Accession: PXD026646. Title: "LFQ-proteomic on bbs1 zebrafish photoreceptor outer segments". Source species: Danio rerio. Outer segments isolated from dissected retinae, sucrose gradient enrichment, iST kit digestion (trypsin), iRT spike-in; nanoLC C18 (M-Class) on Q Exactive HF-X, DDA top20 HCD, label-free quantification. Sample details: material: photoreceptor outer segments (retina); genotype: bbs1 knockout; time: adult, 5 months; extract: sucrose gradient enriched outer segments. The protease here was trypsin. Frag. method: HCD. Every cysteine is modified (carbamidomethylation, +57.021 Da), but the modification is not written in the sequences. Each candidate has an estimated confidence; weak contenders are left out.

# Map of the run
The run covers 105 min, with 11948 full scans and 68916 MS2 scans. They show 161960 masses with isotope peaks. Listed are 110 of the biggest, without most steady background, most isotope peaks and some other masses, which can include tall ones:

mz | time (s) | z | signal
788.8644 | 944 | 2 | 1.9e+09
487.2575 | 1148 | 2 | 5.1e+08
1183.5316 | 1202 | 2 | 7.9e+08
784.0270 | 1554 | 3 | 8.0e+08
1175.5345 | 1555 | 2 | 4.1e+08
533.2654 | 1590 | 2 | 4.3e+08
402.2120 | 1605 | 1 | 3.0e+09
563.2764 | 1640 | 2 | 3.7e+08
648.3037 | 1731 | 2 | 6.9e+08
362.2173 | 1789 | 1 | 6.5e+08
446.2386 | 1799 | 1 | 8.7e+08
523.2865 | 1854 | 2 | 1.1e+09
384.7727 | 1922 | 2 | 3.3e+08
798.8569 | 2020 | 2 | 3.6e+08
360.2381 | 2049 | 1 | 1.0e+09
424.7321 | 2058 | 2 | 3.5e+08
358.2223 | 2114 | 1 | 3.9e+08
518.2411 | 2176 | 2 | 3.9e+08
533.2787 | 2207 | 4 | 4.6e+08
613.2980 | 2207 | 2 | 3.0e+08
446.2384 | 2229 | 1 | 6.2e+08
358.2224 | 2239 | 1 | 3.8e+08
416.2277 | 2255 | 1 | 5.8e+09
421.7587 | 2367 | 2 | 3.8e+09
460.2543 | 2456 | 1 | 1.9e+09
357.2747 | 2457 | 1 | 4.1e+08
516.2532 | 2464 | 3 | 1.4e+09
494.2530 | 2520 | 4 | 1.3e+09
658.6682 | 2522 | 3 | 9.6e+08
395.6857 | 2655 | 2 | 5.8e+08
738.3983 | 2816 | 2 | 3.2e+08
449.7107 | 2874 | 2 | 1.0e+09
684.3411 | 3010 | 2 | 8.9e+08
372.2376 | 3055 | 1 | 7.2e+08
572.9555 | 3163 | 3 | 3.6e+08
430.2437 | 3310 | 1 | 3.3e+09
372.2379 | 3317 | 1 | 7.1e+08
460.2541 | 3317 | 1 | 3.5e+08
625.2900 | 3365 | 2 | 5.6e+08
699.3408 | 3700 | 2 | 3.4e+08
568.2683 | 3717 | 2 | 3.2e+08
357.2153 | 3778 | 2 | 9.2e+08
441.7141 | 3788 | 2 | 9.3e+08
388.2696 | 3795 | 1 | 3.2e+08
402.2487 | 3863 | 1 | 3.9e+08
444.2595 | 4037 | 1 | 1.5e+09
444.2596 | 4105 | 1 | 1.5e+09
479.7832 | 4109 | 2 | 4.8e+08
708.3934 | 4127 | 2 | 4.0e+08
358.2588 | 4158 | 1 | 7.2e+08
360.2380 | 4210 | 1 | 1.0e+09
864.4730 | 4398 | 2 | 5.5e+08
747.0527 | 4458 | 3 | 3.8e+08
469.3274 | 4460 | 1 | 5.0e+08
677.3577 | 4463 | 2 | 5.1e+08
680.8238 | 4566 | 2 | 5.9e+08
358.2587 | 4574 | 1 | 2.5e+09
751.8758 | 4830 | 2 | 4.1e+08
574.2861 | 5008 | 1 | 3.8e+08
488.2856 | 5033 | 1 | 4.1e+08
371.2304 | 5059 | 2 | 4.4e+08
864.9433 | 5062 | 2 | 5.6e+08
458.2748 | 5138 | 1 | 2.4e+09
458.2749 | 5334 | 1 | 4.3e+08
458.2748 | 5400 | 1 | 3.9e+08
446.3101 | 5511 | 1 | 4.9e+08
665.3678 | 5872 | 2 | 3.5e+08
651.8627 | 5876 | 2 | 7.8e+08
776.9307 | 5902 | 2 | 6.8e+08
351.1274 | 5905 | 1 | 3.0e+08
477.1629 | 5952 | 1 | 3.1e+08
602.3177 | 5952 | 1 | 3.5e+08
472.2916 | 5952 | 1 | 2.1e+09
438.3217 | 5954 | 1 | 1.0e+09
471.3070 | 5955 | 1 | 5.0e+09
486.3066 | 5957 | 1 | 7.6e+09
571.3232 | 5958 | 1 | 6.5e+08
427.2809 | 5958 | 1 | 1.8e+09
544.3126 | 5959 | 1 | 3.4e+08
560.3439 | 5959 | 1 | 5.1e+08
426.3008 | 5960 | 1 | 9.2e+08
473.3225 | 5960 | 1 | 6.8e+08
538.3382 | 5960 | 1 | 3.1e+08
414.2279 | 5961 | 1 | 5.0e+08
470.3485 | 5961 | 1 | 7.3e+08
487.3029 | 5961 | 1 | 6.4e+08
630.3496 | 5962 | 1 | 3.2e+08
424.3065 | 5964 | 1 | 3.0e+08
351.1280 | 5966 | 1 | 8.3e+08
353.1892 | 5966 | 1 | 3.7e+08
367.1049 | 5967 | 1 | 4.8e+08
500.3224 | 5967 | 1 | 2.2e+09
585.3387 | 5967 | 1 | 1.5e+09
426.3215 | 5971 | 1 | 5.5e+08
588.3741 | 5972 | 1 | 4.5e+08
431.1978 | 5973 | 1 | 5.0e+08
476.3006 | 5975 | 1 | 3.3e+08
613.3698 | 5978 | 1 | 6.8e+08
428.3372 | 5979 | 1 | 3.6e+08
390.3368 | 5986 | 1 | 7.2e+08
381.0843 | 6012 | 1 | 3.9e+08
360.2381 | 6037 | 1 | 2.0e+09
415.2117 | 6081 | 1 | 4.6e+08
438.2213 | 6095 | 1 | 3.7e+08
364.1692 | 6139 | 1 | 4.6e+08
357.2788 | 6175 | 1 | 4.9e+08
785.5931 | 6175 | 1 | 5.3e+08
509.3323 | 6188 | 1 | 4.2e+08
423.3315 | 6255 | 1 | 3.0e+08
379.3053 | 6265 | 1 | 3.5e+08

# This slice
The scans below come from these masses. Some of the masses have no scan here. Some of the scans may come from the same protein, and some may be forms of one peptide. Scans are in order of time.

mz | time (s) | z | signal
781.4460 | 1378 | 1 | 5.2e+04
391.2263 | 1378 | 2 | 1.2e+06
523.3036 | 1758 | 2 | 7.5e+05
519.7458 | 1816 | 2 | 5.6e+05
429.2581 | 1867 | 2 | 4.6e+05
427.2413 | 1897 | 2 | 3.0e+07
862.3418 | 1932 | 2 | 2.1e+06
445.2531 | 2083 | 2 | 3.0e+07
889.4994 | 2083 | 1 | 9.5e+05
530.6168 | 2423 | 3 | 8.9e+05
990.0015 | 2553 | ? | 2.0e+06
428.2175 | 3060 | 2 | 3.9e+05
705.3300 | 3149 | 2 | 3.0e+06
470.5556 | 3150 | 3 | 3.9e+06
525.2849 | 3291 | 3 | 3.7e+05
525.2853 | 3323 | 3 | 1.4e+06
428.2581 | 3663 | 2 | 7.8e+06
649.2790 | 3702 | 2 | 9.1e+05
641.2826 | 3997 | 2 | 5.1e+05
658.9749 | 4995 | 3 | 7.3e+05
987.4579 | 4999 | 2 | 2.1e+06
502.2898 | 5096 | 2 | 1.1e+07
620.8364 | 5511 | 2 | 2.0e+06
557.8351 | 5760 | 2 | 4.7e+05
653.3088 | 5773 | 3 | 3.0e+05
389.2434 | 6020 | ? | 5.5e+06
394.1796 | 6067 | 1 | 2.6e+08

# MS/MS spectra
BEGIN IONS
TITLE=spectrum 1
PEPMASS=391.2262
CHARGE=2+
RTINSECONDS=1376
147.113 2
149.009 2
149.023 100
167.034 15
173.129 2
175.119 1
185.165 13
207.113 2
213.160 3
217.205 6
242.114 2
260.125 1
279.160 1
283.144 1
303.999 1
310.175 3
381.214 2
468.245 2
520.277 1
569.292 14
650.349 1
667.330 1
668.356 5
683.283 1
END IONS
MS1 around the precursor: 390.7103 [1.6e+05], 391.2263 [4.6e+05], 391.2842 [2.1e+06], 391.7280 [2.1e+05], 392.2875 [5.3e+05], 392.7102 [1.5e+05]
Putative peptide: IVTSAYK [0.99]
From: Cathepsin Z (LOC100333521, A0A8M1RDC6)
Ions assigned: y1 147.11; y2 310.18; y3 381.21; y4 468.25; y5 569.29; y6 668.36; b2 213.16; y6-H2O 650.35; a2 185.17; internal TSA-H2O 242.11; internal TSA 260.13

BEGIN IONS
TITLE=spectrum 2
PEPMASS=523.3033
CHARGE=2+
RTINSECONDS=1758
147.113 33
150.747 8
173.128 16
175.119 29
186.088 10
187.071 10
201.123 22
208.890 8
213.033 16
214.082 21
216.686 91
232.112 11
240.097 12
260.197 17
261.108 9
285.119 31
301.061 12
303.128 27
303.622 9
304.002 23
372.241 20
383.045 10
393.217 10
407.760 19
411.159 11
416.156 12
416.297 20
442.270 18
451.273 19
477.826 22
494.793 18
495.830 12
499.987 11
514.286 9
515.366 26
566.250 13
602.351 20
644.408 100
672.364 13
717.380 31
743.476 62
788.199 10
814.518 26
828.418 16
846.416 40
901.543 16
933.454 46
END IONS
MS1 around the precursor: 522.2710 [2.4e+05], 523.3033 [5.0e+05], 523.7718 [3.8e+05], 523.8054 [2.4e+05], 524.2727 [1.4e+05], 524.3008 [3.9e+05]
Putative peptide: GSSAVEVLKR [0.99]
From: Solute carrier family 25 member 3 (slc25a3a, Q6PC47)
Ions assigned: y1 175.12; y3 416.30; y4 515.37; y5 644.41; y6 743.48; y6++ 372.24; y7 814.52; y7++ 407.76; y8 901.54; y8++ 451.27; y9++ 494.79; b4 303.13; y8-H2O++ 442.27; b3-H2O 214.08; b4-H2O 285.12
Likely co-fragmented peptide: LSEDVEQVK/2 at m/z 523.77, with y1 147.11; b2 201.12; y5 602.35; y6 717.38; y7 846.42; y8 933.45

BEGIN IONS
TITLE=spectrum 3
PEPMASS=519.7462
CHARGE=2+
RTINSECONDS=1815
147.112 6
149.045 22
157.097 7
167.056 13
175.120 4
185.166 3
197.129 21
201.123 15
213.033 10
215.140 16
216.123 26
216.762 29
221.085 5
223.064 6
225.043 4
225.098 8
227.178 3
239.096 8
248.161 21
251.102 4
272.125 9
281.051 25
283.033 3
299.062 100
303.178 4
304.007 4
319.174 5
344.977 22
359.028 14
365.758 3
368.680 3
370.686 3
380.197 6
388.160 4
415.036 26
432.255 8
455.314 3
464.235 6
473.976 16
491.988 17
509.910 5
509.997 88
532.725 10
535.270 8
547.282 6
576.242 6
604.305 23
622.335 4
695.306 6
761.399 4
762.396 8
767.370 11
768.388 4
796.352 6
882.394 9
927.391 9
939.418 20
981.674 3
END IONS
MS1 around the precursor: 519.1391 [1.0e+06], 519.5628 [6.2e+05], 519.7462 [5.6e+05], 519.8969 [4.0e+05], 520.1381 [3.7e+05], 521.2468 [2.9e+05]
Putative peptide: VGDYGDISGR [0.90]
From: Cathepsin Z (LOC100333521, A0A8M1RDC6)
Ions assigned: y1 175.12; y3 319.17; y4 432.26; y5 547.28; y6 604.31; y7 767.37; y8 882.39; y9 939.42; b2 157.10; b3 272.13
Likely co-fragmented peptide: EIYSHMTCATDTK/3 at m/z 519.56, with y1 147.11; y2 248.16; y4 464.24; y5 535.27; y6 695.31; y7 796.35; y8 927.39

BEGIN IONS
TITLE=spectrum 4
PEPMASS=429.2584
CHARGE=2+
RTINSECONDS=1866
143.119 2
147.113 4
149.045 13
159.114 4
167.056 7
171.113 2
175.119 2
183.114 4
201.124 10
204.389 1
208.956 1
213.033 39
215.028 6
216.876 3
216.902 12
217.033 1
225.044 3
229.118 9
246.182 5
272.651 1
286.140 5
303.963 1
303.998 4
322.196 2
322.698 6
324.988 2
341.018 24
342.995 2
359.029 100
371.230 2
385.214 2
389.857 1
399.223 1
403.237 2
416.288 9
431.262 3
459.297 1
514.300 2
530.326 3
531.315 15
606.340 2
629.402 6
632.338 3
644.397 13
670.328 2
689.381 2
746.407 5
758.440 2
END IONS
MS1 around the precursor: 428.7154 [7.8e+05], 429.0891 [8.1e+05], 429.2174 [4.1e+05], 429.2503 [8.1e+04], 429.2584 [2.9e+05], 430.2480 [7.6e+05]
Putative peptide: VEVVANVK [0.90]
From: Neutral amino acid transporter A isoform X1 (slc1a4, A0ACD6B5C4)
Ions assigned: y1 147.11; y2 246.18; y4 431.26; y5 530.33; y6 629.40; y7 758.44; b2 229.12; a2 201.12

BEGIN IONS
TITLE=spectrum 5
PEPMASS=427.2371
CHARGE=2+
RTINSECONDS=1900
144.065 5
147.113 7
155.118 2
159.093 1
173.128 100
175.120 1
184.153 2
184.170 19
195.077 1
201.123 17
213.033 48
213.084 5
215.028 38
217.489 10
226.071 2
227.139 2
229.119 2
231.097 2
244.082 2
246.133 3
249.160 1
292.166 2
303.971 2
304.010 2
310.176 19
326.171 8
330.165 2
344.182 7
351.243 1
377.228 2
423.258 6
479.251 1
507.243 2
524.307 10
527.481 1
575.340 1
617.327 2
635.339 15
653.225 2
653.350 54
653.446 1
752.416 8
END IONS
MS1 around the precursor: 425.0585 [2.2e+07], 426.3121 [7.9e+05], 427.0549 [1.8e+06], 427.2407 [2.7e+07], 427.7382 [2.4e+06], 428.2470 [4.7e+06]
Putative peptide: TVETLYK [0.99]
From: Solute carrier family 25 member 3 (slc25a3a, Q6PC47)
Ions assigned: y1 147.11; y2 310.18; y3 423.26; y4 524.31; y5 653.35; y6 752.42; b2 201.12; b3 330.17; y2-H2O 292.17; y5-H2O 635.34; a2 173.13; internal VE 229.12; internal ET 231.10; internal ETL-H2O 326.17; internal ETL 344.18; internal ETLY 507.24

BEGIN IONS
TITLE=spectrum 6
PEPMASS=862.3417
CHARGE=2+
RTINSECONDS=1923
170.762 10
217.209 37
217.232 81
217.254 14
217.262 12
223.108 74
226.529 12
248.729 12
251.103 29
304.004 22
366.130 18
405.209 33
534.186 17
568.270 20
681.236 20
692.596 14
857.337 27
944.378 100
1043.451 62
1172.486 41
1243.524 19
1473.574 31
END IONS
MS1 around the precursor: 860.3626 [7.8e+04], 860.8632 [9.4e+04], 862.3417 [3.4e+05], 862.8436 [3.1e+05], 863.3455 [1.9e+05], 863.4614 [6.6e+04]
Putative peptide: SYDDAEVSCEYGSNK [0.99]
From: Solute carrier family 25 member 3 (slc25a3a, Q6PC47)
Ions assigned: y4 405.21; y5 568.27; y7 857.34; y8 944.38; y9 1043.45; y10 1172.49; y11 1243.52; y13 1473.57; b2 251.10; b3 366.13; b6 681.24; b5-H2O 534.19; a2 223.11

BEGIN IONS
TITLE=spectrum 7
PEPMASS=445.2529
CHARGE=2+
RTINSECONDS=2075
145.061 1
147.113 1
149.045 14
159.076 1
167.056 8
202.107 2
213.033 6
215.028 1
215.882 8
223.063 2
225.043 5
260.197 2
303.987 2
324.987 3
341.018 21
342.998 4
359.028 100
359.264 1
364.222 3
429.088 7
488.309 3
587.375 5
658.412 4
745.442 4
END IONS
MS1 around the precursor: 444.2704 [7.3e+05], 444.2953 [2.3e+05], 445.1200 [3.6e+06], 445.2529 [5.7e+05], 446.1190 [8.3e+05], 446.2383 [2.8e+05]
Relative to scan 2, this peptide measures about 156.10 Da lighter. Moved by the same mass: scan 2's y3 to 260.20 (y2 here), y4 to 359.26 (y3 here), y5 to 488.31 (y4 here), y6 to 587.38 (y5 here), y7 to 658.41 (y6 here).
Putative peptide: GSSAVEVLK [0.90]
From: Solute carrier family 25 member 3 (slc25a3a, Q6PC47)
Ions assigned: y1 147.11; y2 260.20; y3 359.26; y4 488.31; y5 587.38; y6 658.41; y7 745.44; b2 145.06; y7-H2O++ 364.22

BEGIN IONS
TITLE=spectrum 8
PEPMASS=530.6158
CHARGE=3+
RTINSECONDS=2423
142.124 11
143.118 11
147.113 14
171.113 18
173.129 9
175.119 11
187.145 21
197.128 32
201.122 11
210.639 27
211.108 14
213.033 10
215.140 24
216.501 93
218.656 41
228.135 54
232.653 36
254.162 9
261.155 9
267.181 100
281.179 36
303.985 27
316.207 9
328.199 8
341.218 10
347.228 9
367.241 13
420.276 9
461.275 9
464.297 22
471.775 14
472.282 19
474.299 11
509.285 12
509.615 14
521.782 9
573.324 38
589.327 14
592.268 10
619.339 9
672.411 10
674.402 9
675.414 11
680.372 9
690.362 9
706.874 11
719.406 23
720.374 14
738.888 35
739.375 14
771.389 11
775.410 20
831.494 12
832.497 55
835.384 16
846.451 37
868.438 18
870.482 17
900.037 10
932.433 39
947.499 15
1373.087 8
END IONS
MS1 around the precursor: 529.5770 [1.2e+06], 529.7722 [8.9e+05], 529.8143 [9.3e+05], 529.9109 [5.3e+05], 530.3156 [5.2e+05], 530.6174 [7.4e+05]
Putative peptide: LPRPPPPDM[Oxidation]PESLK [0.99]
From: Solute carrier family 25 member 3 (slc25a3a, Q6PC47)
Ions assigned: y1 147.11; y3 347.23; y5 573.32; y7 835.38; y8 932.43; y12++ 690.36; y13++ 738.89; b3 367.24; b4 464.30; b4++ 232.65; b5++ 281.18; b8 870.48; y7-CH4SO 771.39; y8-CH4SO 868.44; b3-H2O++ 175.12; precursor-CH4SO+++ 509.29; precursor-CH4SO+++ 13C 509.62

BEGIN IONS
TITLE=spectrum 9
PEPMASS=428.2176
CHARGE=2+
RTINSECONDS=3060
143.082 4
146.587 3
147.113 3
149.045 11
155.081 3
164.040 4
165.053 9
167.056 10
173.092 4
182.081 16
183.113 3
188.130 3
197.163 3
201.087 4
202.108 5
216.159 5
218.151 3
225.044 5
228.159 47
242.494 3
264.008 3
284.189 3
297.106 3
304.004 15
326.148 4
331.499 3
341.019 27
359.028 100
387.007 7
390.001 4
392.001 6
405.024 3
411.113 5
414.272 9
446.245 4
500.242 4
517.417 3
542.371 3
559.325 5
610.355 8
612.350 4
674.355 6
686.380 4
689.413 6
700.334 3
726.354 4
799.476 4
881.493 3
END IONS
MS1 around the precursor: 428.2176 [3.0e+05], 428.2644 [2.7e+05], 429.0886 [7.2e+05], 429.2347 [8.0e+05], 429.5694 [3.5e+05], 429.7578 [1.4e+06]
Putative peptide: KM[Oxidation]GLLDY [0.50]
From: Solute carrier family 25 member 3 (slc25a3a, Q6PC47), if the peptide is right
Ions assigned: y1 182.08; y2 297.11; b4 446.25; b5 559.33; b6 674.36; b6-CH4SO 610.36

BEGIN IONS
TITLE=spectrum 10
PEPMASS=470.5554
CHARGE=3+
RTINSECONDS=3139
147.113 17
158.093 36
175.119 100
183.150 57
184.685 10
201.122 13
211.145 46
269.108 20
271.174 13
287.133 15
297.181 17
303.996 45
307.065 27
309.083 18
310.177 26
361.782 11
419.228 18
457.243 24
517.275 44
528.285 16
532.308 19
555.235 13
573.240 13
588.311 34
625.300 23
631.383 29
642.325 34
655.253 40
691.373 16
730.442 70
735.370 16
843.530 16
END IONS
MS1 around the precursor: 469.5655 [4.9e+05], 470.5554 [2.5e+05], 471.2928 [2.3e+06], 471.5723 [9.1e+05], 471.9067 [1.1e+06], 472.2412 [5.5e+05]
Putative peptide: MHAEEGLNAFYK [0.99]
From: Solute carrier family 25 member 3 (slc25a3a, Q6PC47)
Ions assigned: y1 147.11; y2 310.18; y3 457.24; y4 528.29; y5 642.33; b2 269.11; b6 655.25; y5-NH3 625.30

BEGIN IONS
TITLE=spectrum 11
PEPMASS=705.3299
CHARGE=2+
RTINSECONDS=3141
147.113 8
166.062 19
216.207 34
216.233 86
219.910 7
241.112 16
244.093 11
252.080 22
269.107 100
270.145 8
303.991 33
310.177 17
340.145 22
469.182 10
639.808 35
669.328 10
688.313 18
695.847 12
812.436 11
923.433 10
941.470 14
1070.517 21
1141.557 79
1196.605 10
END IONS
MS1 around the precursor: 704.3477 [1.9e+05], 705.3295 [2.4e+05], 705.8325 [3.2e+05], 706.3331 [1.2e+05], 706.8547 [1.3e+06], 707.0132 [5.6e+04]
The same neutral mass as scan 10, at another charge and at about the same time. Shared peaks include scan 10's b2, y1 and y2.
Putative peptide: MHAEEGLNAFYK [0.99]
From: Solute carrier family 25 member 3 (slc25a3a, Q6PC47)
Ions assigned: y1 147.11; y2 310.18; y7 812.44; y8 941.47; y9 1070.52; y10 1141.56; y11++ 639.81; b2 269.11; b3 340.15; b4 469.18; a2 241.11

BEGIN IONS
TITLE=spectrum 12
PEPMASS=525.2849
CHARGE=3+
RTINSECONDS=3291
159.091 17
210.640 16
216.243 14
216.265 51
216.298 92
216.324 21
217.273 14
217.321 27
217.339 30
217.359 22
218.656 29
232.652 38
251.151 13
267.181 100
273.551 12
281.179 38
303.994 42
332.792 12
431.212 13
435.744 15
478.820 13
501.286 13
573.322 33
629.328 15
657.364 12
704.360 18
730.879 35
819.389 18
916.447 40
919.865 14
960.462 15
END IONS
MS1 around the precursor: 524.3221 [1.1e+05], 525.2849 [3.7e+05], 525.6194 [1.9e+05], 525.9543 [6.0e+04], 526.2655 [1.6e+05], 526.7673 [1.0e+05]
Relative to scan 8, the neutral mass is about 15.99 Da lighter. The peaks in common include that scan's b4++, b5++ and y5. Moved by the same mass, divided by the ion's charge: scan 8's y7 to 819.39, y8 to 916.45, y13++ to 730.88.
Putative peptide: LPRPPPPDMPESLK [0.99]
From: Solute carrier family 25 member 3 (slc25a3a, Q6PC47)
Ions assigned: y5 573.32; y6 704.36; y7 819.39; y8 916.45; y13++ 730.88; b4++ 232.65; b5++ 281.18; b8++ 435.74

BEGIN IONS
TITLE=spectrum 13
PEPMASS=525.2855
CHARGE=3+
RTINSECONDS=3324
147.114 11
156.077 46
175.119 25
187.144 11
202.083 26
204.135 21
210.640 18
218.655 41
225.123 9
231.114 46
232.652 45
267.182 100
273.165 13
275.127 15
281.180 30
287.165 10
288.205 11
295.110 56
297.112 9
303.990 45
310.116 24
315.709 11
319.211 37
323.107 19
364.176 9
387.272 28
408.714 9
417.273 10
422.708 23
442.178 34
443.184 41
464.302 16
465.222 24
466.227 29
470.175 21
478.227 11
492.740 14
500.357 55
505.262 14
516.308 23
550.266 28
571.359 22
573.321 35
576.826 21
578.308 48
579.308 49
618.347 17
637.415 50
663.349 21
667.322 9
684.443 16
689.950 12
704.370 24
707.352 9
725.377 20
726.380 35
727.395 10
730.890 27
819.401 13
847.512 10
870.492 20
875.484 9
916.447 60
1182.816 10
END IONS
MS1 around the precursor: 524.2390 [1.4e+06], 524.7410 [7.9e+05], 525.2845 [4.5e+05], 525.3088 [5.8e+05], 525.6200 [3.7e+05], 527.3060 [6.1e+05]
The same precursor as scan 12. Shared peaks include scan 12's b4++, b5++, y5, y6, y7, y8 and y13++.
Putative peptide: LPRPPPPDMPESLK [0.99]
From: Solute carrier family 25 member 3 (slc25a3a, Q6PC47)
Ions assigned: y1 147.11; y5 573.32; y5++ 287.17; y6 704.37; y7 819.40; y8 916.45; y13++ 730.89; b4 464.30; b4++ 232.65; b5++ 281.18; b8 870.49; b3-H2O++ 175.12

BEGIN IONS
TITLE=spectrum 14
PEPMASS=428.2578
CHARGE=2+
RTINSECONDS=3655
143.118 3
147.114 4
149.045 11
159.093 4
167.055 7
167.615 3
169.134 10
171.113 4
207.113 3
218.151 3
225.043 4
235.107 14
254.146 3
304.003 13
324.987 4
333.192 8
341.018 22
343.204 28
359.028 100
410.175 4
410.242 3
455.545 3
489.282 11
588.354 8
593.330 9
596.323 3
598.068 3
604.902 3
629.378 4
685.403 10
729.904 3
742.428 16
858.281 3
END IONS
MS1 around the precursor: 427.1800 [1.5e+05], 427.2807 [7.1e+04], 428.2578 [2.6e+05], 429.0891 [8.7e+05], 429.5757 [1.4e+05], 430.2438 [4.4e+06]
Putative peptide: LGPVGVWK [0.99]
From: Solute carrier family 25 member 3 (slc25a3a, Q6PC47)
Ions assigned: y1 147.11; y2 333.19; y4 489.28; y5 588.35; y6 685.40; y6++ 343.20; y7 742.43; b2 171.11; a2 143.12; imm W 159.09

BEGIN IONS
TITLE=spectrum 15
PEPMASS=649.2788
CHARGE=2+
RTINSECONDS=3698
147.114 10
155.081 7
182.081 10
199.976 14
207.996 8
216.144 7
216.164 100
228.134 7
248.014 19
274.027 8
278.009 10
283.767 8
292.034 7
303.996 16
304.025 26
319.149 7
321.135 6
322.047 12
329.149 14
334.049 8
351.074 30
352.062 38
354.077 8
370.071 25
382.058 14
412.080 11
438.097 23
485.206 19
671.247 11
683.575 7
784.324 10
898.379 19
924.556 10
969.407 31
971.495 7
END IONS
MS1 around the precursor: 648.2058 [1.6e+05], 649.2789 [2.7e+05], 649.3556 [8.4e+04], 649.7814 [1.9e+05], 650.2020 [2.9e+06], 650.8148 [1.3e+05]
Putative peptide: M[Oxidation]HAEEGLNAFY [0.99]
From: Solute carrier family 25 member 3 (slc25a3a, Q6PC47)
Ions assigned: y1 182.08; y2 329.15; b6 671.25; b7 784.32; b8 898.38; b9 969.41; b9++ 485.21

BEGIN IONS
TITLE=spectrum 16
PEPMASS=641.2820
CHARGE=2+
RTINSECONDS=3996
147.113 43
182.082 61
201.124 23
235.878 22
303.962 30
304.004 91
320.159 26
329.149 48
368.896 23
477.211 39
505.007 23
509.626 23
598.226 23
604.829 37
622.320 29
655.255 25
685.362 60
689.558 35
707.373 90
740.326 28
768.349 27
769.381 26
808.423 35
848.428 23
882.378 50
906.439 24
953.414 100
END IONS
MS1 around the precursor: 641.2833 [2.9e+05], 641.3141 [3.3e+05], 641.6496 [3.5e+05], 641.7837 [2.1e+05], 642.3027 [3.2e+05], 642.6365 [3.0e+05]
Relative to scan 15, this peptide measures about 15.99 Da lighter. Shared peaks include scan 15's y1 and y2. Shifted by that mass, divided by the ion's charge: that scan's b6 to 655.26, b8 to 882.38, b9 to 953.41, b9++ to 477.21.
Putative peptide: MHAEEGLNAFY [0.99]
From: Solute carrier family 25 member 3 (slc25a3a, Q6PC47)
Ions assigned: y1 182.08; y2 329.15; b5 598.23; b6 655.26; b7 768.35; b8 882.38; b9 953.41; b9++ 477.21

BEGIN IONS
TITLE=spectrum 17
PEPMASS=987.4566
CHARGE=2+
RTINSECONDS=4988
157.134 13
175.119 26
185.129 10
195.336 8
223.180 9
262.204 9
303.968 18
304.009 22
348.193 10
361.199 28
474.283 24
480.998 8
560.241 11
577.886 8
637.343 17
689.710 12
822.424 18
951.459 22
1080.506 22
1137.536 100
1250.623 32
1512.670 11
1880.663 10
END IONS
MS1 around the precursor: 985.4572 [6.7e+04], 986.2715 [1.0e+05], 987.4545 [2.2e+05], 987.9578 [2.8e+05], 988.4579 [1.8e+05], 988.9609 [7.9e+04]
Putative peptide: ALYNDM[Oxidation]LGEENAYLWR [0.99]
From: Solute carrier family 25 member 3 (slc25a3a, Q6PC47)
Ions assigned: y1 175.12; y2 361.20; y3 474.28; y4 637.34; y6 822.42; y7 951.46; y8 1080.51; y9 1137.54; y10 1250.62; y12 1512.67; b2 185.13; b3 348.19; b5-NH3 560.24; a2 157.13

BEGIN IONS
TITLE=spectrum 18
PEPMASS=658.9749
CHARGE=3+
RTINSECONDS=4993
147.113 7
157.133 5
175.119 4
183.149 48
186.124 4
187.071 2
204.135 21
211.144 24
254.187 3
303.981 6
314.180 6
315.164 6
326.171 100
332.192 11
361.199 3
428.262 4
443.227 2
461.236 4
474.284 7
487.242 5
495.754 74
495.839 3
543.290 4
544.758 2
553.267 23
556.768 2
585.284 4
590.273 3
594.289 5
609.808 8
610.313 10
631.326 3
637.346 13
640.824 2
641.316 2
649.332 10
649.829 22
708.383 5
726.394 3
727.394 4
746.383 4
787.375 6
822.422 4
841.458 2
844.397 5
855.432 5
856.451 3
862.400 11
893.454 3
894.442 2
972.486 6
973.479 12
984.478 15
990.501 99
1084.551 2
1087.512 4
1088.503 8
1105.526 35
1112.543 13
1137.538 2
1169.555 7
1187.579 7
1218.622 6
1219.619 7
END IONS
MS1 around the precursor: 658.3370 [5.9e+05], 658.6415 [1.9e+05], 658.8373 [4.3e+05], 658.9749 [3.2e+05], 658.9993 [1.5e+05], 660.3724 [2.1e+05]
Putative peptide: ALYNDM[Oxidation]LGEENAYLWR with an M+1 precursor [0.90]
From: Solute carrier family 25 member 3 (slc25a3a, Q6PC47)
Ions assigned: y1 175.12; y2 361.20; y3 474.28; y4 637.35; y5 708.38; y6 822.42; y9 1137.54; a2 157.13

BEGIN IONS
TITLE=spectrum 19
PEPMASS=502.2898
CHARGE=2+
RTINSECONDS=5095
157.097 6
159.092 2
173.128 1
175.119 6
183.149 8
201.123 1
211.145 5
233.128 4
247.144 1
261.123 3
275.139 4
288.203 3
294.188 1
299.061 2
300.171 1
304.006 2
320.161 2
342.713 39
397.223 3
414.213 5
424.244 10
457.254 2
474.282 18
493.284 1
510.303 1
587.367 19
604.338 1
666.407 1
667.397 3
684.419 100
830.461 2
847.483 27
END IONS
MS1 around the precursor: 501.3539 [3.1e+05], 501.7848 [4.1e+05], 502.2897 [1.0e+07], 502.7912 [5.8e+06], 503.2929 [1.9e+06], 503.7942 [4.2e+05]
Putative peptide: GVYPLWLR [0.99]
From: Solute carrier family 25 member 3 (slc25a3a, Q6PC47)
Ions assigned: y1 175.12; y2 288.20; y3 474.28; y4 587.37; y4++ 294.19; y5 684.42; y5++ 342.71; y6 847.48; y6++ 424.24; b2 157.10; b3 320.16; y3-NH3 457.25; y5-NH3 667.40; y6-NH3 830.46; precursor-H2O++ 493.28; internal PL-CO 183.15; internal PL 211.15; internal YP-CO 233.13; internal YP 261.12; internal LW 300.17; internal PLW 397.22; internal PLWL 510.30; imm W 159.09

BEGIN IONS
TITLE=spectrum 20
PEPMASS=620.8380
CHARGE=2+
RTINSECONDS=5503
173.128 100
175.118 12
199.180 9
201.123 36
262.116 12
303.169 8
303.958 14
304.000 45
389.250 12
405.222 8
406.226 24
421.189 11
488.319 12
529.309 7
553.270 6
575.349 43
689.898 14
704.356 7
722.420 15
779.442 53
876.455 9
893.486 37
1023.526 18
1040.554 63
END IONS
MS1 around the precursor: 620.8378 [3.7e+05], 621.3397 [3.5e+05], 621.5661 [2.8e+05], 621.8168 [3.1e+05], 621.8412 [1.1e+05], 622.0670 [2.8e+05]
Putative peptide: SIFNGFSVTLR [0.99]
From: Solute carrier family 25 member 3 (slc25a3a, Q6PC47)
Ions assigned: y1 175.12; y3 389.25; y4 488.32; y5 575.35; y6 722.42; y7 779.44; y8 893.49; y9 1040.55; b2 201.12; y8-NH3 876.46; y9-NH3 1023.53; a2 173.13; internal FN 262.12

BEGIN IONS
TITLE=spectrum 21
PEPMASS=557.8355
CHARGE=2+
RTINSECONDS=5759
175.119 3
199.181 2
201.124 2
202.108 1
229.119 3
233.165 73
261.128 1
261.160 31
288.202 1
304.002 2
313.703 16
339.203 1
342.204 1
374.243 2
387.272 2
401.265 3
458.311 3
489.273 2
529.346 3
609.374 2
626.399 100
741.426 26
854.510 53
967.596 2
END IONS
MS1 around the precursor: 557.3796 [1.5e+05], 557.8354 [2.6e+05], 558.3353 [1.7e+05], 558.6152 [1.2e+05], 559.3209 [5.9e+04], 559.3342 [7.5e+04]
Putative peptide: FLAALDPVLR [0.65]
From: Uncharacterized protein (LOC141380671, A0AC58IRC4), if the peptide is right
Ions assigned: y1 175.12; y2 288.20; y3 387.27; y8 854.51; y9 967.60; b2 261.16; a2 233.17; internal LD-CO 201.12; internal LD 229.12

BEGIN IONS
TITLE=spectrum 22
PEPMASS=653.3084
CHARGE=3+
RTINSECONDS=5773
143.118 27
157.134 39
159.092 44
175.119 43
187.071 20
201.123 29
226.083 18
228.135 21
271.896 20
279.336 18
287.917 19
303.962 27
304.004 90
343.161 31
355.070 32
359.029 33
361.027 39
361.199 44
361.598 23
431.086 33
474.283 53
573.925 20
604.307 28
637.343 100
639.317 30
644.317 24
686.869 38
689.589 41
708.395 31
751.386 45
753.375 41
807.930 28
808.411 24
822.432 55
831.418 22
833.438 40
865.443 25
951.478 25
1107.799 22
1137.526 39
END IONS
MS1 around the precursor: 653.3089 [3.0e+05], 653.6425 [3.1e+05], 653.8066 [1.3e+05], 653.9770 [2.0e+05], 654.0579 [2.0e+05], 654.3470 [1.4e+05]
Compared with scan 17, the neutral mass is about 16.00 Da lighter. Shared peaks include that scan's y1, y2, y3, y4, y6, y7 and y9.
Putative peptide: ALYNDMLGEENAYLWR [0.99]
From: Solute carrier family 25 member 3 (slc25a3a, Q6PC47)
Ions assigned: y1 175.12; y2 361.20; y3 474.28; y4 637.34; y5 708.40; y6 822.43; y7 951.48; y9 1137.53; a2 157.13; imm W 159.09

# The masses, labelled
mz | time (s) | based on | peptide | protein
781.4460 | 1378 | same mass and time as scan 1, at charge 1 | IVTSAYK | Cathepsin Z (A0A8M1RDC6)
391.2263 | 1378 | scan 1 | IVTSAYK | Cathepsin Z (A0A8M1RDC6)
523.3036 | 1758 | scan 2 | GSSAVEVLKR | slc25a3a
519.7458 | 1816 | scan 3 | VGDYGDISGR | Cathepsin Z (A0A8M1RDC6)
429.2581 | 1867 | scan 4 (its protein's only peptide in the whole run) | VEVVANVK | slc1a4 (rests on one peptide)
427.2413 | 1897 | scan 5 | TVETLYK | slc25a3a
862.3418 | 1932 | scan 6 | SYDDAEVSCEYGSNK | slc25a3a
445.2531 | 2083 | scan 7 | GSSAVEVLK | slc25a3a
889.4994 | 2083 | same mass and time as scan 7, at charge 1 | GSSAVEVLK | slc25a3a
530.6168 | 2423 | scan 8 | LPRPPPPDM[Oxidation]PESLK | slc25a3a
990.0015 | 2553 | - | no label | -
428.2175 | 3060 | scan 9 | KM[Oxidation]GLLDY (only a guess) | slc25a3a, if the peptide is right
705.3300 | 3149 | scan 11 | MHAEEGLNAFYK | slc25a3a
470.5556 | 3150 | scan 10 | MHAEEGLNAFYK | slc25a3a
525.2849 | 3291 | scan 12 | LPRPPPPDMPESLK | slc25a3a
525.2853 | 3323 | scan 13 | LPRPPPPDMPESLK | slc25a3a
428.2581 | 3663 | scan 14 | LGPVGVWK | slc25a3a
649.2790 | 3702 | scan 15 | M[Oxidation]HAEEGLNAFY | slc25a3a
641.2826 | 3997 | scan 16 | MHAEEGLNAFY | slc25a3a
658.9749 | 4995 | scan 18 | ALYNDM[Oxidation]LGEENAYLWR with an M+1 precursor | slc25a3a
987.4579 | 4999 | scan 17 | ALYNDM[Oxidation]LGEENAYLWR | slc25a3a
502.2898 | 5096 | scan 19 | GVYPLWLR | slc25a3a
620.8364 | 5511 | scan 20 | SIFNGFSVTLR | slc25a3a
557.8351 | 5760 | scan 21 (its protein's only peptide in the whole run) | FLAALDPVLR (uncertain) | Uncharacterized protein (A0AC58IRC4), if the peptide is right (rests on one peptide)
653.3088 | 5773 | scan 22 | ALYNDMLGEENAYLWR | slc25a3a
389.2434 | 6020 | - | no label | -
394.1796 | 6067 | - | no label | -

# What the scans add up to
- Scans 1 and 3: 2 peptides of Cathepsin Z (LOC100333521, A0A8M1RDC6). These scans cover residues 187-196 and 273-279 of its 302 residues.
- Scans 2, 5, 6, 7, 8, 10, 11, 12, 13, 14, 15, 16, 17, 18, 19, 20 and 22: 11 peptides of Solute carrier family 25 member 3 (slc25a3a, Q6PC47). These scans cover residues 41-55, 94-104, 138-153, 199-218, 233-239, 288-305 and 334-347 of its 355 residues. Scan 9 may belong here too.